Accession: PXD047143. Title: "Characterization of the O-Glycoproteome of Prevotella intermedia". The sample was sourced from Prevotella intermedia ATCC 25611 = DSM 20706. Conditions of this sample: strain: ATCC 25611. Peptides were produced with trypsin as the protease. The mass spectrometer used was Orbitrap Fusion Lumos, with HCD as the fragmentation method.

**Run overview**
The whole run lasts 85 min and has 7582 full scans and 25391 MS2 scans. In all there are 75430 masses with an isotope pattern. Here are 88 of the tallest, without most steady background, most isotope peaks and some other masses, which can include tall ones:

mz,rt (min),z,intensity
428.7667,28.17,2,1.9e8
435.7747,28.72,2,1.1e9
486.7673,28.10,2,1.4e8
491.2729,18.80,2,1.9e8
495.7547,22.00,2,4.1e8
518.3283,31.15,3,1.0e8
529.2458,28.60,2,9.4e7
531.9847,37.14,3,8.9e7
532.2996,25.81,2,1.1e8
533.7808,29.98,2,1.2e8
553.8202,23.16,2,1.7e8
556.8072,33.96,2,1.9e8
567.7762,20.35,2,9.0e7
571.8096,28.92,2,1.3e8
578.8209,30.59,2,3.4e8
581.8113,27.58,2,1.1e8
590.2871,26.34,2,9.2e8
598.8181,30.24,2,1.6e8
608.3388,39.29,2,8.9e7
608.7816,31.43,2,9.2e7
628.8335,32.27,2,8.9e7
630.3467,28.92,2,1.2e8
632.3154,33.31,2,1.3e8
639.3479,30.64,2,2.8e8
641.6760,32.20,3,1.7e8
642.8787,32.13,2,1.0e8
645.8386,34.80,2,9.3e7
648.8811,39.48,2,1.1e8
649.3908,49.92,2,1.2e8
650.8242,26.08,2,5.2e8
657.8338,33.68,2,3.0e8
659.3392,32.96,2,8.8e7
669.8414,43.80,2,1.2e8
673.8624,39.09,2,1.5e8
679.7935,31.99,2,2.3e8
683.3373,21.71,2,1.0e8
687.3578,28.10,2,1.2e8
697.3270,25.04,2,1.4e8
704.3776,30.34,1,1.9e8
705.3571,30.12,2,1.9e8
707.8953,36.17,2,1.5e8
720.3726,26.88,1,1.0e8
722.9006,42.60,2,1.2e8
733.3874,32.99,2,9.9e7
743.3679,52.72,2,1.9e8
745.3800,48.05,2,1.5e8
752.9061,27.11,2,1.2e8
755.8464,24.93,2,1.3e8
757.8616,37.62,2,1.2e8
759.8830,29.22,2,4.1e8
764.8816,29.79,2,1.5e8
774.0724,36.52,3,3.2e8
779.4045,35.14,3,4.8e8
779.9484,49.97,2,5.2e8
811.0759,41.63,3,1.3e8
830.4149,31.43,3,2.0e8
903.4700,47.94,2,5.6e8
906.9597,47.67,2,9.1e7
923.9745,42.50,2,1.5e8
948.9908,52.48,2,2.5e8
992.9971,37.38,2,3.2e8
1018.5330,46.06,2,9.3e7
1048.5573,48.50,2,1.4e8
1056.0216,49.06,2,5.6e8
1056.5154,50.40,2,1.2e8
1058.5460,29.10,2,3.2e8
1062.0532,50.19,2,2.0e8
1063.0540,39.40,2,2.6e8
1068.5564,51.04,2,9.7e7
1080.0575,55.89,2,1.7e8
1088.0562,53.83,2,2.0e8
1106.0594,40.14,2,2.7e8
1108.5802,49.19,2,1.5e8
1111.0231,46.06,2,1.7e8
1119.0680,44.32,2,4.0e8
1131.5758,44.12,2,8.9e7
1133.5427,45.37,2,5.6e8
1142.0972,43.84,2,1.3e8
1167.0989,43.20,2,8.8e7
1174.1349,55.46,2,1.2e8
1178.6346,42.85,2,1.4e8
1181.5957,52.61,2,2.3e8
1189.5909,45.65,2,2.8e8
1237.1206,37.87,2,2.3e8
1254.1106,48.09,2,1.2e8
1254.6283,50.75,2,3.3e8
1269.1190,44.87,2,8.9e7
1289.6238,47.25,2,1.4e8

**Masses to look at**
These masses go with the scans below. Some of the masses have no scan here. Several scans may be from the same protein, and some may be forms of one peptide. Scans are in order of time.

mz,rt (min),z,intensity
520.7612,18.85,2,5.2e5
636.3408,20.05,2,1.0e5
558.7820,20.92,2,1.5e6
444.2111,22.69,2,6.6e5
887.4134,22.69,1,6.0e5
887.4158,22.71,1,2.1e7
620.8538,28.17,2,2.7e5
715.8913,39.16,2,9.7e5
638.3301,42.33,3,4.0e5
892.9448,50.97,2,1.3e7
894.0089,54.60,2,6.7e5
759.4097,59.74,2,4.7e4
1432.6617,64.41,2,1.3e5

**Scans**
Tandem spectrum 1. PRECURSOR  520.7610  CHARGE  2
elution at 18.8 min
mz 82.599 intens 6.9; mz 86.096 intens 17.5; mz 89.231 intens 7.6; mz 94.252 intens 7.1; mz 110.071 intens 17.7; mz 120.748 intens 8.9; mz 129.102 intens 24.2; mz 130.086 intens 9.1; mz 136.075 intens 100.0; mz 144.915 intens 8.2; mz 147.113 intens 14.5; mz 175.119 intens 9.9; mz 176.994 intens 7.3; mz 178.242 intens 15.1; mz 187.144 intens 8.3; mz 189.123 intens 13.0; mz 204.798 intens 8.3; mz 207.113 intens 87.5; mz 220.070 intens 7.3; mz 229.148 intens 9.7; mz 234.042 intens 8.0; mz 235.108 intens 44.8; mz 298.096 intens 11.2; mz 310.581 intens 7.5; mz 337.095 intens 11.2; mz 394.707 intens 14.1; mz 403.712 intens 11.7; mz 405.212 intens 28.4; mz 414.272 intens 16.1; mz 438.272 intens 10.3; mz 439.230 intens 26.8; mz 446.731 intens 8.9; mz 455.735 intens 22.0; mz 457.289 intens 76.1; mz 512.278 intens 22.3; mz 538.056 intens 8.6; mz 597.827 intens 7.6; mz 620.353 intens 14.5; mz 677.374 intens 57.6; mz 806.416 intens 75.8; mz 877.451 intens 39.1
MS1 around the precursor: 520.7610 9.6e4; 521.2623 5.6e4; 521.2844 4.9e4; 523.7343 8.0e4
Labelled peaks: 175.12 (y1 +R), 457.29 (y4 +PGK), 229.15 (y4++), 620.35 (y5 +Y), 677.37 (y6 +G), 806.42 (y7 +E), 403.71 (y7++), 877.45 (y8 +A), 439.23 (y8++), 235.11 (b2 +YA), 394.71 (y7-H2O++), 207.11 (a2), 136.08 (imm(Y))
Assignment: YAEGYPGKR
Assignment confidence: very strong
Close rivals: none
Protein: Serine hydroxymethyltransferase (glyA, A0A0T7ANI8)

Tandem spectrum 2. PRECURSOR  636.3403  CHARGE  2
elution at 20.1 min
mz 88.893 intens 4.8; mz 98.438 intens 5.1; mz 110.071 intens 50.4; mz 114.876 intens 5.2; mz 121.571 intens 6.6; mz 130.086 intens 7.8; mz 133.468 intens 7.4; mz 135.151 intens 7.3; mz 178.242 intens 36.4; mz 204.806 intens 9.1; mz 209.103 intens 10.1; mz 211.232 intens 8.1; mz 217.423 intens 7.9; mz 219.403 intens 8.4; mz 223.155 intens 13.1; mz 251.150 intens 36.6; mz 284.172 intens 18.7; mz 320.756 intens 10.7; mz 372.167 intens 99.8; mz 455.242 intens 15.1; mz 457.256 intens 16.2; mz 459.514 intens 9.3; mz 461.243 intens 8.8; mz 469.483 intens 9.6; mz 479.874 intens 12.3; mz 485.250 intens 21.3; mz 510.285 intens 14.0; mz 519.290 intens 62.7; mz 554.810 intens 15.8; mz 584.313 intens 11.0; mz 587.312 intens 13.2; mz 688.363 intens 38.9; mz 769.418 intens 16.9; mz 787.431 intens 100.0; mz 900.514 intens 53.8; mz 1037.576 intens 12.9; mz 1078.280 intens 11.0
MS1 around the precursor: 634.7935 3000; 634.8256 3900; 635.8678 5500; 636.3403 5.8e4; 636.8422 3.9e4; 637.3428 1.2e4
Labelled peaks: 284.17 (y2 +HK), 587.31 (y5 +TTT), 688.36 (y6 +T), 787.43 (y7 +V), 900.51 (y8 +I), 1037.58 (y9 +H), 519.29 (y9++), 554.81 (y10++ +A), 372.17 (b3 +YAH), 485.25 (b4 +I), 584.31 (b5 +V), 130.09 (y1-NH3), 769.42 (y7-H2O), 510.29 (y9-H2O++), 457.26 (a4), 209.10 (int. AH), 223.16 (int. HI-CO), 251.15 (int. HI), 110.07 (imm(H))
Assignment: YAHIVTTTTHK
Assignment confidence: very strong
Close rivals: none
Protein: Serine hydroxymethyltransferase (glyA, A0A0T7ANI8)

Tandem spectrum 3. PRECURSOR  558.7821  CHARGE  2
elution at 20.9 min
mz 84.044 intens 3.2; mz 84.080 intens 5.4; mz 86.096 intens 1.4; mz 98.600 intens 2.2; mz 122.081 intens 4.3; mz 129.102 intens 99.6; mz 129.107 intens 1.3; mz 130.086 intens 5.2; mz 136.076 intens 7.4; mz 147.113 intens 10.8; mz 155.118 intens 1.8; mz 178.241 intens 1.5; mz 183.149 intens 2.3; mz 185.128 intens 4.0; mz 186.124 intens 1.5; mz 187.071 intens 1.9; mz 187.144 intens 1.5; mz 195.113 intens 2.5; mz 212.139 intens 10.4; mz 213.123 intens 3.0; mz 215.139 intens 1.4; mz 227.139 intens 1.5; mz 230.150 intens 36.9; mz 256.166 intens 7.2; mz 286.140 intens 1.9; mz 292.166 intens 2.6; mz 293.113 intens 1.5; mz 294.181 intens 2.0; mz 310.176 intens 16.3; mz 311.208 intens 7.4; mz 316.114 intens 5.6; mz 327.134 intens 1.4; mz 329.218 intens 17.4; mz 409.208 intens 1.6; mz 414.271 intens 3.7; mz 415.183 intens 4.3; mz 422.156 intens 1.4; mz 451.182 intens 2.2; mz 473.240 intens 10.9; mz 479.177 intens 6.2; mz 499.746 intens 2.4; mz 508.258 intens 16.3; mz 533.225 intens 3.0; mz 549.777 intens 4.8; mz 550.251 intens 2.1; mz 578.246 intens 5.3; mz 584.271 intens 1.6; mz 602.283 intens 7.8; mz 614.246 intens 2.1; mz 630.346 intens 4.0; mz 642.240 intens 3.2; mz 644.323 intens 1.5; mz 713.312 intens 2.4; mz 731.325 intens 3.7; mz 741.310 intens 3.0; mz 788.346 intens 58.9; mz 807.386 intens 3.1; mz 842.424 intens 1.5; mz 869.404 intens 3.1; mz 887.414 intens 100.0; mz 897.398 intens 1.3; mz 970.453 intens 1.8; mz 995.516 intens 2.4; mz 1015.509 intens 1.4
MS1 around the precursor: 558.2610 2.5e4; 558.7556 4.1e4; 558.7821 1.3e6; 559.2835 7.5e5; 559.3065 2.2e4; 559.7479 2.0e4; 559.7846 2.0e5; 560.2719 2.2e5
Labelled peaks: 147.11 (y1 +K), 310.18 (y2 +Y), 473.24 (y3 +Y), 602.28 (y4 +E), 731.33 (y5 +E), 788.35 (y6 +G), 887.41 (y7 +V), 1015.51 (y8 +K), 508.26 (y8++), 230.15 (b2 +TK), 329.22 (b3 +V), 644.32 (b6 +GEE), 807.39 (b7 +Y), 970.45 (b8 +Y), 129.10 (y1-H2O), 130.09 (y1-NH3), 292.17 (y2-H2O), 584.27 (y4-H2O), 713.31 (y5-H2O), 869.40 (y7-H2O), 499.75 (y8-NH3++), 212.14 (b2-H2O), 213.12 (b2-NH3), 311.21 (b3-H2O), 549.78 (parent-H2O++), 187.07 (int. GE), 286.14 (int. VGE), 293.11 (int. EY), 316.11 (int. GEE), 327.13 (int. YY), 415.18 (int. VGEE), 422.16 (int. EEY), 479.18 (int. GEEY), 84.04 (imm(E-H2O)), 84.08 (imm(K-NH3)), 136.08 (imm(Y))
Assignment: TKVGEEYYK
Assignment confidence: very strong
Close rivals: none
Protein: Uncharacterized protein (CTM62_06570, A0A2D3L754)

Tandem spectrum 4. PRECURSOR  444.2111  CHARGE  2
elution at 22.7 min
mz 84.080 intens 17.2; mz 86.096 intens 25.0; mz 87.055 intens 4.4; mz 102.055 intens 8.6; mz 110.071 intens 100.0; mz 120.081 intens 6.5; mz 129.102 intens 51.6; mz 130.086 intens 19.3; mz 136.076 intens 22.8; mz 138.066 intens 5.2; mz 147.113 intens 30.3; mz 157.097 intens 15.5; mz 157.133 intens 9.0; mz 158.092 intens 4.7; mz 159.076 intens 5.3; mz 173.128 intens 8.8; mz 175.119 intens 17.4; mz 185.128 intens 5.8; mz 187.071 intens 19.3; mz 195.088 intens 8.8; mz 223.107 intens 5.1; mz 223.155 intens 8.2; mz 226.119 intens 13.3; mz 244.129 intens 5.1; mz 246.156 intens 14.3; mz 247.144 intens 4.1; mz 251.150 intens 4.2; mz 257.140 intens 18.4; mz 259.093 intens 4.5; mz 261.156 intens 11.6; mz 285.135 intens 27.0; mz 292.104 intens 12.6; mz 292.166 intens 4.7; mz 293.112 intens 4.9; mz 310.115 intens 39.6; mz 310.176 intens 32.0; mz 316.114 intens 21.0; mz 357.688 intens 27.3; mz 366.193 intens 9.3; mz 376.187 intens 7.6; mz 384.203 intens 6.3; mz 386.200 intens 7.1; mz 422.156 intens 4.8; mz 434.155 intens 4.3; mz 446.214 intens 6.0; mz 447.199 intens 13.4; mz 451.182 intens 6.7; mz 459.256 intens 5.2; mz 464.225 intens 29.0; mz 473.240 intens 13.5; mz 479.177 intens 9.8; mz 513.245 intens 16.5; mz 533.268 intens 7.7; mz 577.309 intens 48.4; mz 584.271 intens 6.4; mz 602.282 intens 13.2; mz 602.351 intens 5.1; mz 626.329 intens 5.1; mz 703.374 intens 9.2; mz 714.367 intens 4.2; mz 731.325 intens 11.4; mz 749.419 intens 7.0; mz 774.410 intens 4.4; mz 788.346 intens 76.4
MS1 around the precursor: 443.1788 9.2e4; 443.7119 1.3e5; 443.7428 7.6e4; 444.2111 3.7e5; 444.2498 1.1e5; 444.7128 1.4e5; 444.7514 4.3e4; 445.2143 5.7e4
Against scan 3, the neutral mass is about 229.14 Da lighter. Shared peaks include scan 3's y1, y2, y3, y4, y5 and y6.
Labelled peaks: 147.11 (y1 +K), 310.18 (y2 +Y), 473.24 (y3 +Y), 602.28 (y4 +E), 731.33 (y5 +E), 788.35 (y6 +G), 157.10 (b2 +VG), 130.09 (y1-NH3), 292.17 (y2-H2O), 584.27 (y4-H2O), 129.10 (a2), 316.11 (int. GEE), 422.16 (int. EEY), 479.18 (int. GEEY), 84.08 (imm(K-NH3)), 102.06 (imm(E)), 136.08 (imm(Y))
Assignment: VGEEYYK
Assignment confidence: very strong
Close rivals: none
Protein: Uncharacterized protein (CTM62_06570, A0A2D3L754)

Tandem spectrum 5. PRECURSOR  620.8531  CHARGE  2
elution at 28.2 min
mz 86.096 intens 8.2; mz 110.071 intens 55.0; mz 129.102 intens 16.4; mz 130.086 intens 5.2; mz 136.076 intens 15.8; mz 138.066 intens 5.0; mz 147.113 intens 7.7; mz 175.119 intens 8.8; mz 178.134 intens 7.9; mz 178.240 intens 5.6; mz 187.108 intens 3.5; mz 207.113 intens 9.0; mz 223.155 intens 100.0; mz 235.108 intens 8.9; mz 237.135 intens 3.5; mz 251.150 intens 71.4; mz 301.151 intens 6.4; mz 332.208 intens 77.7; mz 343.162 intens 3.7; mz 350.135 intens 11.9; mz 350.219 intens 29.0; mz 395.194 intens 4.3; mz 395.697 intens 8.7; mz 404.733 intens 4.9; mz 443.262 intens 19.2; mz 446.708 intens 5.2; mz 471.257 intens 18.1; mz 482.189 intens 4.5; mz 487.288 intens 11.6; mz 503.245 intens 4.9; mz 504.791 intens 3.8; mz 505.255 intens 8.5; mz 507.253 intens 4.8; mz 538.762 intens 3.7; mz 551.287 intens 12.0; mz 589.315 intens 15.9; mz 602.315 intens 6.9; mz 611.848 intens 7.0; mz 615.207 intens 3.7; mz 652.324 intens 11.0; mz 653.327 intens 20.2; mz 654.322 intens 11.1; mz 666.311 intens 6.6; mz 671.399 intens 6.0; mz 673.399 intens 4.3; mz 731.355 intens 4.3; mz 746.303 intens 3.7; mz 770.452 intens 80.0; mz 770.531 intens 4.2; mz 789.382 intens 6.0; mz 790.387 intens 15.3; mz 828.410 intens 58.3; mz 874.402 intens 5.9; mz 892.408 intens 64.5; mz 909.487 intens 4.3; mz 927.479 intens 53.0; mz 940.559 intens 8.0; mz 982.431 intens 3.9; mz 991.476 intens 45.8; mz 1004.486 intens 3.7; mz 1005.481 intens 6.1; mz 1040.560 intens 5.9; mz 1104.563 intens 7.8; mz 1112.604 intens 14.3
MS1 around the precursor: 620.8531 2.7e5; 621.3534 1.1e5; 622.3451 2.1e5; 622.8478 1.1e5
Labelled peaks: 175.12 (y1 +R), 673.40 (y6), 770.45 (y7 +P), 940.56 (y9 +GI), 1112.60 (y11 +GD), 301.15 (b3 +KGD), 471.26 (b5 +GI), 551.29 (b6-NH3), 443.26 (a5), 611.85 (parent-H2O++), 86.10 (imm(L/I))
Assignment: KGDGIPSAIINR
Assignment confidence: moderate
Close rivals: none
Protein: Uncharacterized protein (CTM62_06570, A0A2D3L754), if the peptide is right

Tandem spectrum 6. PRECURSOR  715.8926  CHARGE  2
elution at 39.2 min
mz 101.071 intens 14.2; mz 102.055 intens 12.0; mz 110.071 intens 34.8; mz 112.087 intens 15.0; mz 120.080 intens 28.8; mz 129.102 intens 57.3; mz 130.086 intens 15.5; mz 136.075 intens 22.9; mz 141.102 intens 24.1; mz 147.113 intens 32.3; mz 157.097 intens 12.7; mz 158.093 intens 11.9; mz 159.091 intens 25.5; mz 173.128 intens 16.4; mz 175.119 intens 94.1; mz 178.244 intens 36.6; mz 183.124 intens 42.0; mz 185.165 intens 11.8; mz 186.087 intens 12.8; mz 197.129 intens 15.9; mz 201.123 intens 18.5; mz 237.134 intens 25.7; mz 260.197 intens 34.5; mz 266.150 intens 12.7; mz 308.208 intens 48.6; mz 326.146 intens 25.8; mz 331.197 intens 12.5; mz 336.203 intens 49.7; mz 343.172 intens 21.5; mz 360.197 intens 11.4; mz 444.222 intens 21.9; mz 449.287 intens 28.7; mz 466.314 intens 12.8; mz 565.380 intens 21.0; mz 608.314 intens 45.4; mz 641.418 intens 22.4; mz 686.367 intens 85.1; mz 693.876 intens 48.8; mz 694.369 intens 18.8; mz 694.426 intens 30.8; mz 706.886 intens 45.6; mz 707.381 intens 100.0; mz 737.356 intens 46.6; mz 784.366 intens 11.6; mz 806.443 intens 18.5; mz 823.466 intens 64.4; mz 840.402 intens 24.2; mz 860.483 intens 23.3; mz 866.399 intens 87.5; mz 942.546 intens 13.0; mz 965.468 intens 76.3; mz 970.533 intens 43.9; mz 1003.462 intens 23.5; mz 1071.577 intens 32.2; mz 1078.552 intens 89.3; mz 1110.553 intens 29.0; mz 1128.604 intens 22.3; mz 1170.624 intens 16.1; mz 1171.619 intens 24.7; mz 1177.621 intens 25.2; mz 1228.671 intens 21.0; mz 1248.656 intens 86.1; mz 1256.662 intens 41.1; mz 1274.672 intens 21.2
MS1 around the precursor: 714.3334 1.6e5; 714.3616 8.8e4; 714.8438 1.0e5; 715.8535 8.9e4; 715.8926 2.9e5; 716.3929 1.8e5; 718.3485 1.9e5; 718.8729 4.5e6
Labelled peaks: 175.12 (y1 +R), 360.20 (y3 +GQ), 608.31 (y5 +FT), 737.36 (y6 +E), 866.40 (y7 +E), 965.47 (y8 +V), 1078.55 (y9 +L), 1177.62 (y10 +V), 1248.66 (y11 +A), 183.12 (b1 +[Delta:H(2)C(2)]-R), 466.31 (b4 +AVL), 565.38 (b5 +V), 694.43 (b6 +E), 823.47 (b7 +E), 970.53 (b8 +F), 1071.58 (b9 +T), 1128.60 (b10 +G), 1256.66 (b11 +Q), 158.09 (y1-NH3), 343.17 (y3-NH3), 444.22 (y4-NH3), 237.13 (b2-NH3), 336.20 (b3-NH3), 449.29 (b4-NH3), 806.44 (b7-NH3), 1228.67 (a11), 706.89 (parent-H2O++), 707.38 (parent-NH3++), 186.09 (int. GQ), 101.07 (imm(Q)), 102.06 (imm(E)), 112.09 (imm(R-NH3)), 120.08 (imm(F))
Assignment: [Delta:H(2)C(2)]-RAVLVEEFTGQR
Assignment confidence: strong
Close rivals: none
Protein: Uncharacterized protein (CTM62_06570, A0A2D3L754)

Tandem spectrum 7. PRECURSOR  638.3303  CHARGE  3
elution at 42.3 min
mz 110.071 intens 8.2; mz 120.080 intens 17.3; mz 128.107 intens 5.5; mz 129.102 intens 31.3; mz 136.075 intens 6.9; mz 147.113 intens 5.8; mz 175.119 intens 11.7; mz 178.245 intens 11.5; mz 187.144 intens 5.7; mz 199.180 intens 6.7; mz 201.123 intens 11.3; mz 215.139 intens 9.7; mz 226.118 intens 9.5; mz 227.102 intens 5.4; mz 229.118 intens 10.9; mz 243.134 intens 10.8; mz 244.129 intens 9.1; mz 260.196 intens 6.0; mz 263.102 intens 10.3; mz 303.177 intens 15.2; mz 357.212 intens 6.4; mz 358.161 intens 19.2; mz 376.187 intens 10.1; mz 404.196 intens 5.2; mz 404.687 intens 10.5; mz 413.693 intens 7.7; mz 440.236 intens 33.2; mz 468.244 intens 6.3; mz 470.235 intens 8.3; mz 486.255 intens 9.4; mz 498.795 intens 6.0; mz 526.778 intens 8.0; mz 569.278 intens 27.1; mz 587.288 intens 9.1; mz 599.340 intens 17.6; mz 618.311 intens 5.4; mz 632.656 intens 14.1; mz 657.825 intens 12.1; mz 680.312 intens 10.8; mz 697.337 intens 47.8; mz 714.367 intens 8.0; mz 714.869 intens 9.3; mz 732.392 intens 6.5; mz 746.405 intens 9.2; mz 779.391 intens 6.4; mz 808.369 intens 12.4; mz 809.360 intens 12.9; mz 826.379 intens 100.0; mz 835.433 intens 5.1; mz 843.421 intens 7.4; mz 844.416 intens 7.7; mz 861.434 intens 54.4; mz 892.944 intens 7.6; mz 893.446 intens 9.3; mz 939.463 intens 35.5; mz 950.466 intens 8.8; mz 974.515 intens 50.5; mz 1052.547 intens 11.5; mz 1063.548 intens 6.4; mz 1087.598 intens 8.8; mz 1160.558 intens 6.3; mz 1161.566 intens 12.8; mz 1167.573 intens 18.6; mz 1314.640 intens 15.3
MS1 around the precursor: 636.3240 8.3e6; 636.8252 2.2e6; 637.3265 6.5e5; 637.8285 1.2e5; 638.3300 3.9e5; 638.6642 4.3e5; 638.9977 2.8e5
Labelled peaks: 175.12 (y1 +R), 303.18 (y2 +Q), 440.24 (y3 +H), 569.28 (y4 +E), 697.34 (y5 +Q), 826.38 (y6 +E), 413.69 (y6++), 939.46 (y7 +I), 470.24 (y7++), 1052.55 (y8 +L), 526.78 (y8++), 1167.57 (y9 +D), 1314.64 (y10 +F), 657.83 (y10++), 714.37 (y11++ +I), 835.43 (y13++ +LE), 892.94 (y14++ +D), 244.13 (b2 +KD), 357.21 (b3 +L), 486.26 (b4 +E), 599.34 (b5 +I), 746.41 (b6 +F), 861.43 (b7 +D), 974.52 (b8 +L), 1087.60 (b9 +I), 680.31 (y5-NH3), 808.37 (y6-H2O), 809.36 (y6-NH3), 404.69 (y6-H2O++), 226.12 (b2-H2O), 227.10 (b2-NH3), 468.24 (b4-H2O), 843.42 (b7-H2O), 632.66 (parent-NH3+++), 201.12 (int. DL-CO), 215.14 (int. LE-CO), 229.12 (int. DL), 243.13 (int. LE), 263.10 (int. FD), 358.16 (int. DLE), 376.19 (int. IFD), 110.07 (imm(H)), 120.08 (imm(F)), 714.87 (y11++ iso1), 893.45 (y14++ iso1)
Assignment: KDLEIFDLIEQEHQR
Assignment confidence: very strong
Close rivals: none
Protein: Serine hydroxymethyltransferase (glyA, A0A0T7ANI8)

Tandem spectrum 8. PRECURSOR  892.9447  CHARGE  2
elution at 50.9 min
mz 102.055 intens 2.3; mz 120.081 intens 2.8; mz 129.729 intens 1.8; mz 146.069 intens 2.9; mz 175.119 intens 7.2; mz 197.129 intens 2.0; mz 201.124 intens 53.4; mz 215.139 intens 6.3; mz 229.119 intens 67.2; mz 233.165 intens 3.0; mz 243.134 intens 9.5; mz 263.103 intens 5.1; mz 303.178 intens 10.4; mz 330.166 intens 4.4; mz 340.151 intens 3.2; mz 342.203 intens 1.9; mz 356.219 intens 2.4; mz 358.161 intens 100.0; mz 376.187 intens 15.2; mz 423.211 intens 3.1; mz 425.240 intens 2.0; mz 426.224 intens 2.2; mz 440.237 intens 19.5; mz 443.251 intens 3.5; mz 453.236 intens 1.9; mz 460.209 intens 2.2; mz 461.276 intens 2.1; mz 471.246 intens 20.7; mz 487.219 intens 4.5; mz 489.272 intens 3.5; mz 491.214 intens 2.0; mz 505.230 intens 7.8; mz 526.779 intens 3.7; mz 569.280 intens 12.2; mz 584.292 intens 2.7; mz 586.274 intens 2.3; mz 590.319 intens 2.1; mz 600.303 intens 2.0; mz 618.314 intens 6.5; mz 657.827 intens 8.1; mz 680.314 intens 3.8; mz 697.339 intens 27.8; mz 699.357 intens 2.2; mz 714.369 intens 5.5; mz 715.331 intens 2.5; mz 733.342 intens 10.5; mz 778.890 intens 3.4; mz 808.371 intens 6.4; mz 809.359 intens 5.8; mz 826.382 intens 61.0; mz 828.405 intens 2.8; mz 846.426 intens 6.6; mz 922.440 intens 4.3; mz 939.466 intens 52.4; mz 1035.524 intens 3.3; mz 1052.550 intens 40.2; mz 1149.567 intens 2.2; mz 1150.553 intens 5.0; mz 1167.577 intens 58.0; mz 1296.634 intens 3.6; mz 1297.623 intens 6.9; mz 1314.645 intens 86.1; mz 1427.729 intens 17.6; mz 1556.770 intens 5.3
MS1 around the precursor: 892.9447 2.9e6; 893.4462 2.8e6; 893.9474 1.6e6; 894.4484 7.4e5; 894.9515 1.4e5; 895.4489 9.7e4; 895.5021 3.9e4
Against scan 7, this peptide measures about 128.09 Da lighter. The peaks in common include that scan's y6, y7, y8, y8++, y9, y10, y10++ and y11++. Shifted by that mass: scan 7's b3 to 229.12 (b2 here), b4 to 358.16 (b3 here), b5 to 471.25 (b4 here), b6 to 618.31 (b5 here), b7 to 733.34 (b6 here).
Labelled peaks: 175.12 (y1 +R), 303.18 (y2 +Q), 440.24 (y3 +H), 569.28 (y4 +E), 697.34 (y5 +Q), 826.38 (y6 +E), 939.47 (y7 +I), 1052.55 (y8 +L), 526.78 (y8++), 1167.58 (y9 +D), 584.29 (y9++), 1314.65 (y10 +F), 657.83 (y10++), 1427.73 (y11 +I), 714.37 (y11++), 1556.77 (y12 +E), 778.89 (y12++), 229.12 (b2 +DL), 358.16 (b3 +E), 471.25 (b4 +I), 618.31 (b5 +F), 733.34 (b6 +D), 846.43 (b7 +L), 423.21 (y3-NH3), 680.31 (y5-NH3), 808.37 (y6-H2O), 809.36 (y6-NH3), 922.44 (y7-NH3), 1035.52 (y8-NH3), 1149.57 (y9-H2O), 1150.55 (y9-NH3), 1296.63 (y10-H2O), 1297.62 (y10-NH3), 340.15 (b3-H2O), 453.24 (b4-H2O), 600.30 (b5-H2O), 715.33 (b6-H2O), 201.12 (a2), 330.17 (a3), 443.25 (a4), 590.32 (a5), 215.14 (int. LE-CO), 243.13 (int. LE), 263.10 (int. FD), 342.20 (int. DLI), 356.22 (int. LEI), 376.19 (int. IFD), 489.27 (int. IFDL), 505.23 (int. EIFD), 102.06 (imm(E)), 120.08 (imm(F))
Assignment: DLEIFDLIEQEHQR
Assignment confidence: very strong
Close rivals: none
Protein: Serine hydroxymethyltransferase (glyA, A0A0T7ANI8)

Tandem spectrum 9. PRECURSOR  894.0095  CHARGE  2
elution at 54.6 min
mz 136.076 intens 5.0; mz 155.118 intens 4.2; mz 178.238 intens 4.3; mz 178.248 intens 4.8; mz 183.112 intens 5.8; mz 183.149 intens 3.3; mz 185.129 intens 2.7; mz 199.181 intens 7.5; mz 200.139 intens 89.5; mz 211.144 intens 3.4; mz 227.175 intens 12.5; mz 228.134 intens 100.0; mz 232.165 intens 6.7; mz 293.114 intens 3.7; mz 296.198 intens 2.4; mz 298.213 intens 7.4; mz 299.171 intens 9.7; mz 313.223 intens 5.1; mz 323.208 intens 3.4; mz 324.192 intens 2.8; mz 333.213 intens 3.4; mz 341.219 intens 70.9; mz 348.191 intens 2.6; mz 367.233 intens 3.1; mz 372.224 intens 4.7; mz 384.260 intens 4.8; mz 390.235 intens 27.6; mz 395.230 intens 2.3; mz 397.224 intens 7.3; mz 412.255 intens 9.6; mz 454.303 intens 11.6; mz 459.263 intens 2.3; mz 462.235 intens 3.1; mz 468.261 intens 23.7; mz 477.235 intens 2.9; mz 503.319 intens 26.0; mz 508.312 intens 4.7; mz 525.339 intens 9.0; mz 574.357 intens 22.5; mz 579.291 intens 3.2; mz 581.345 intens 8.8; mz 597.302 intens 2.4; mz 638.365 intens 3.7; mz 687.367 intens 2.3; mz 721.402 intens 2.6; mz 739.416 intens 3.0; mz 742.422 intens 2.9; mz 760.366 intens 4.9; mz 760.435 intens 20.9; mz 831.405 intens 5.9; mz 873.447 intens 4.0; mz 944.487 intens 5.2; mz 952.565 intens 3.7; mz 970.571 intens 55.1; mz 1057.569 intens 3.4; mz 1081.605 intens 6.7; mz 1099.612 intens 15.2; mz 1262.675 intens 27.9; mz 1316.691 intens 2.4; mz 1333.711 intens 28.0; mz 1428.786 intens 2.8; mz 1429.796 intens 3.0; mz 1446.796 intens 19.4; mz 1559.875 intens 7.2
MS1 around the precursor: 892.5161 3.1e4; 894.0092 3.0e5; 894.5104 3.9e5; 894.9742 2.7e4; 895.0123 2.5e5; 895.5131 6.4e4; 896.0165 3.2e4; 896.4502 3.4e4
Labelled peaks: none
Assignment: unassigned

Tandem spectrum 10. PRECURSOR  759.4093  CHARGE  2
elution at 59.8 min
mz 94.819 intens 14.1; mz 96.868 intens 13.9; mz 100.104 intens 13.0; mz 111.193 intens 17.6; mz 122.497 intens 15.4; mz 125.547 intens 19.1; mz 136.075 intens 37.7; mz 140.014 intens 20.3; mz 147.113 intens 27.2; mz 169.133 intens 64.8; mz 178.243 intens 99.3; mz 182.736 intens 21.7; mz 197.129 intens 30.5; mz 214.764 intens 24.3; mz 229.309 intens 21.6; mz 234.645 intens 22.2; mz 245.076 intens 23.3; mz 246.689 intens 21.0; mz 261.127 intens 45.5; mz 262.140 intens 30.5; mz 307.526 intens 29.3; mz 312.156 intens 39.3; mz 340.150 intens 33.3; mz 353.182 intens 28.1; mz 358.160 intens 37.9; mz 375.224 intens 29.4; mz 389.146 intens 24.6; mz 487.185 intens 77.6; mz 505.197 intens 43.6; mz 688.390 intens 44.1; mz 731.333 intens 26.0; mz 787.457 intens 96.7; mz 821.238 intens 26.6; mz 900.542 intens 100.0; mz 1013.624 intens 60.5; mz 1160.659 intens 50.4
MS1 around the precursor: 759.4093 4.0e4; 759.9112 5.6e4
Labelled peaks: 147.11 (y1 +K), 262.14 (y2 +D), 375.22 (y3 +I), 688.39 (y6 +AEL), 787.46 (y7 +V), 900.54 (y8 +L), 1013.62 (y9 +I), 1160.66 (y10 +M[Oxidation]), 245.08 (b2 +ED), 358.16 (b3 +L), 505.20 (b4 +M[Oxidation]), 340.15 (b3-H2O), 487.19 (b4-H2O), 261.13 (int. LM[Oxidation])
Assignment: EDLM[Oxidation]ILVAELIDK
Assignment confidence: very strong
Close rivals: none
Protein: Serine hydroxymethyltransferase (glyA, A0A0T7ANI8)

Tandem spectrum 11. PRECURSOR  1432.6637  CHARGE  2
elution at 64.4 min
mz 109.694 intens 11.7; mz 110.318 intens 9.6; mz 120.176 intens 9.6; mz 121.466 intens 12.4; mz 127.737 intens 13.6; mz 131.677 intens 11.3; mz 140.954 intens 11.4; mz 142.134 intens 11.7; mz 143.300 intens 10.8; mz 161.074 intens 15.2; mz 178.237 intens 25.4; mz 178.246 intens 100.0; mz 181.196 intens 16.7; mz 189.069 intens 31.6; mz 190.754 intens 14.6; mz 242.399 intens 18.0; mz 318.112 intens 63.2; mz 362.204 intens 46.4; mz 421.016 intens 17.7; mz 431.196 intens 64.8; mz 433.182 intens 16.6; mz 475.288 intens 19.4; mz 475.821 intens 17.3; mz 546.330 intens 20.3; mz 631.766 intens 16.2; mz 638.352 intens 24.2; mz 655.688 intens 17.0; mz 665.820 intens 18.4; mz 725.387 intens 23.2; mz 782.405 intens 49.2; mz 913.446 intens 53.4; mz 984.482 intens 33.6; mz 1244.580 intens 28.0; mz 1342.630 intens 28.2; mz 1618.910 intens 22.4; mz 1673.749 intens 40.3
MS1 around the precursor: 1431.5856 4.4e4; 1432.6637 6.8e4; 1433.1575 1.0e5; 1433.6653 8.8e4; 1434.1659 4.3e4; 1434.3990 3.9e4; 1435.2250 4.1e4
Labelled peaks: 362.20 (y3 +TNK), 475.29 (y4 +L), 638.35 (y5 +Y), 725.39 (y6 +S), 782.41 (y7 +G), 913.45 (y8 +M), 984.48 (y9 +A), 1673.75 (y15), 189.07 (b2 +GM), 318.11 (b3 +E), 431.20 (b4 +L), 161.07 (a2)
Assignment: GMELIASENFVSDEVMQAMGSYLTNK
Assignment confidence: strong
Close rivals: none
Protein: Serine hydroxymethyltransferase (glyA, A0A0T7ANI8)

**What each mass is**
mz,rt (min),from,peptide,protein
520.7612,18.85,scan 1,YAEGYPGKR,glyA
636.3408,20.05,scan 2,YAHIVTTTTHK,glyA
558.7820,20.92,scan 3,TKVGEEYYK,Uncharacterized protein (A0A2D3L754)
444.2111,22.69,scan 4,VGEEYYK,Uncharacterized protein (A0A2D3L754)
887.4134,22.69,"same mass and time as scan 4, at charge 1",VGEEYYK,Uncharacterized protein (A0A2D3L754)
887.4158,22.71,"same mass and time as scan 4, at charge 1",VGEEYYK,Uncharacterized protein (A0A2D3L754)
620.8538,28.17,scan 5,KGDGIPSAIINR (uncertain),"Uncharacterized protein (A0A2D3L754), if the peptide is right"
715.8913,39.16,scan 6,[Delta:H(2)C(2)]-RAVLVEEFTGQR,Uncharacterized protein (A0A2D3L754)
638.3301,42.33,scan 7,KDLEIFDLIEQEHQR,glyA
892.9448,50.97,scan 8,DLEIFDLIEQEHQR,glyA
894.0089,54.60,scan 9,unassigned,-
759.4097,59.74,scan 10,EDLM[Oxidation]ILVAELIDK,glyA
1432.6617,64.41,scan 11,GMELIASENFVSDEVMQAMGSYLTNK,glyA

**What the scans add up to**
- Scans 1, 2, 7, 8, 10 and 11: 6 peptides of Serine hydroxymethyltransferase (glyA, A0A0T7ANI8). These scans cover residues 3-17, 21-55, 212-222 and 384-396 of its 426 residues.
- Scans 3, 4 and 6: 3 peptides of Uncharacterized protein (CTM62_06570, A0A2D3L754). These scans cover residues 38-49 and 89-97 of its 255 residues. Scan 5 may belong here too.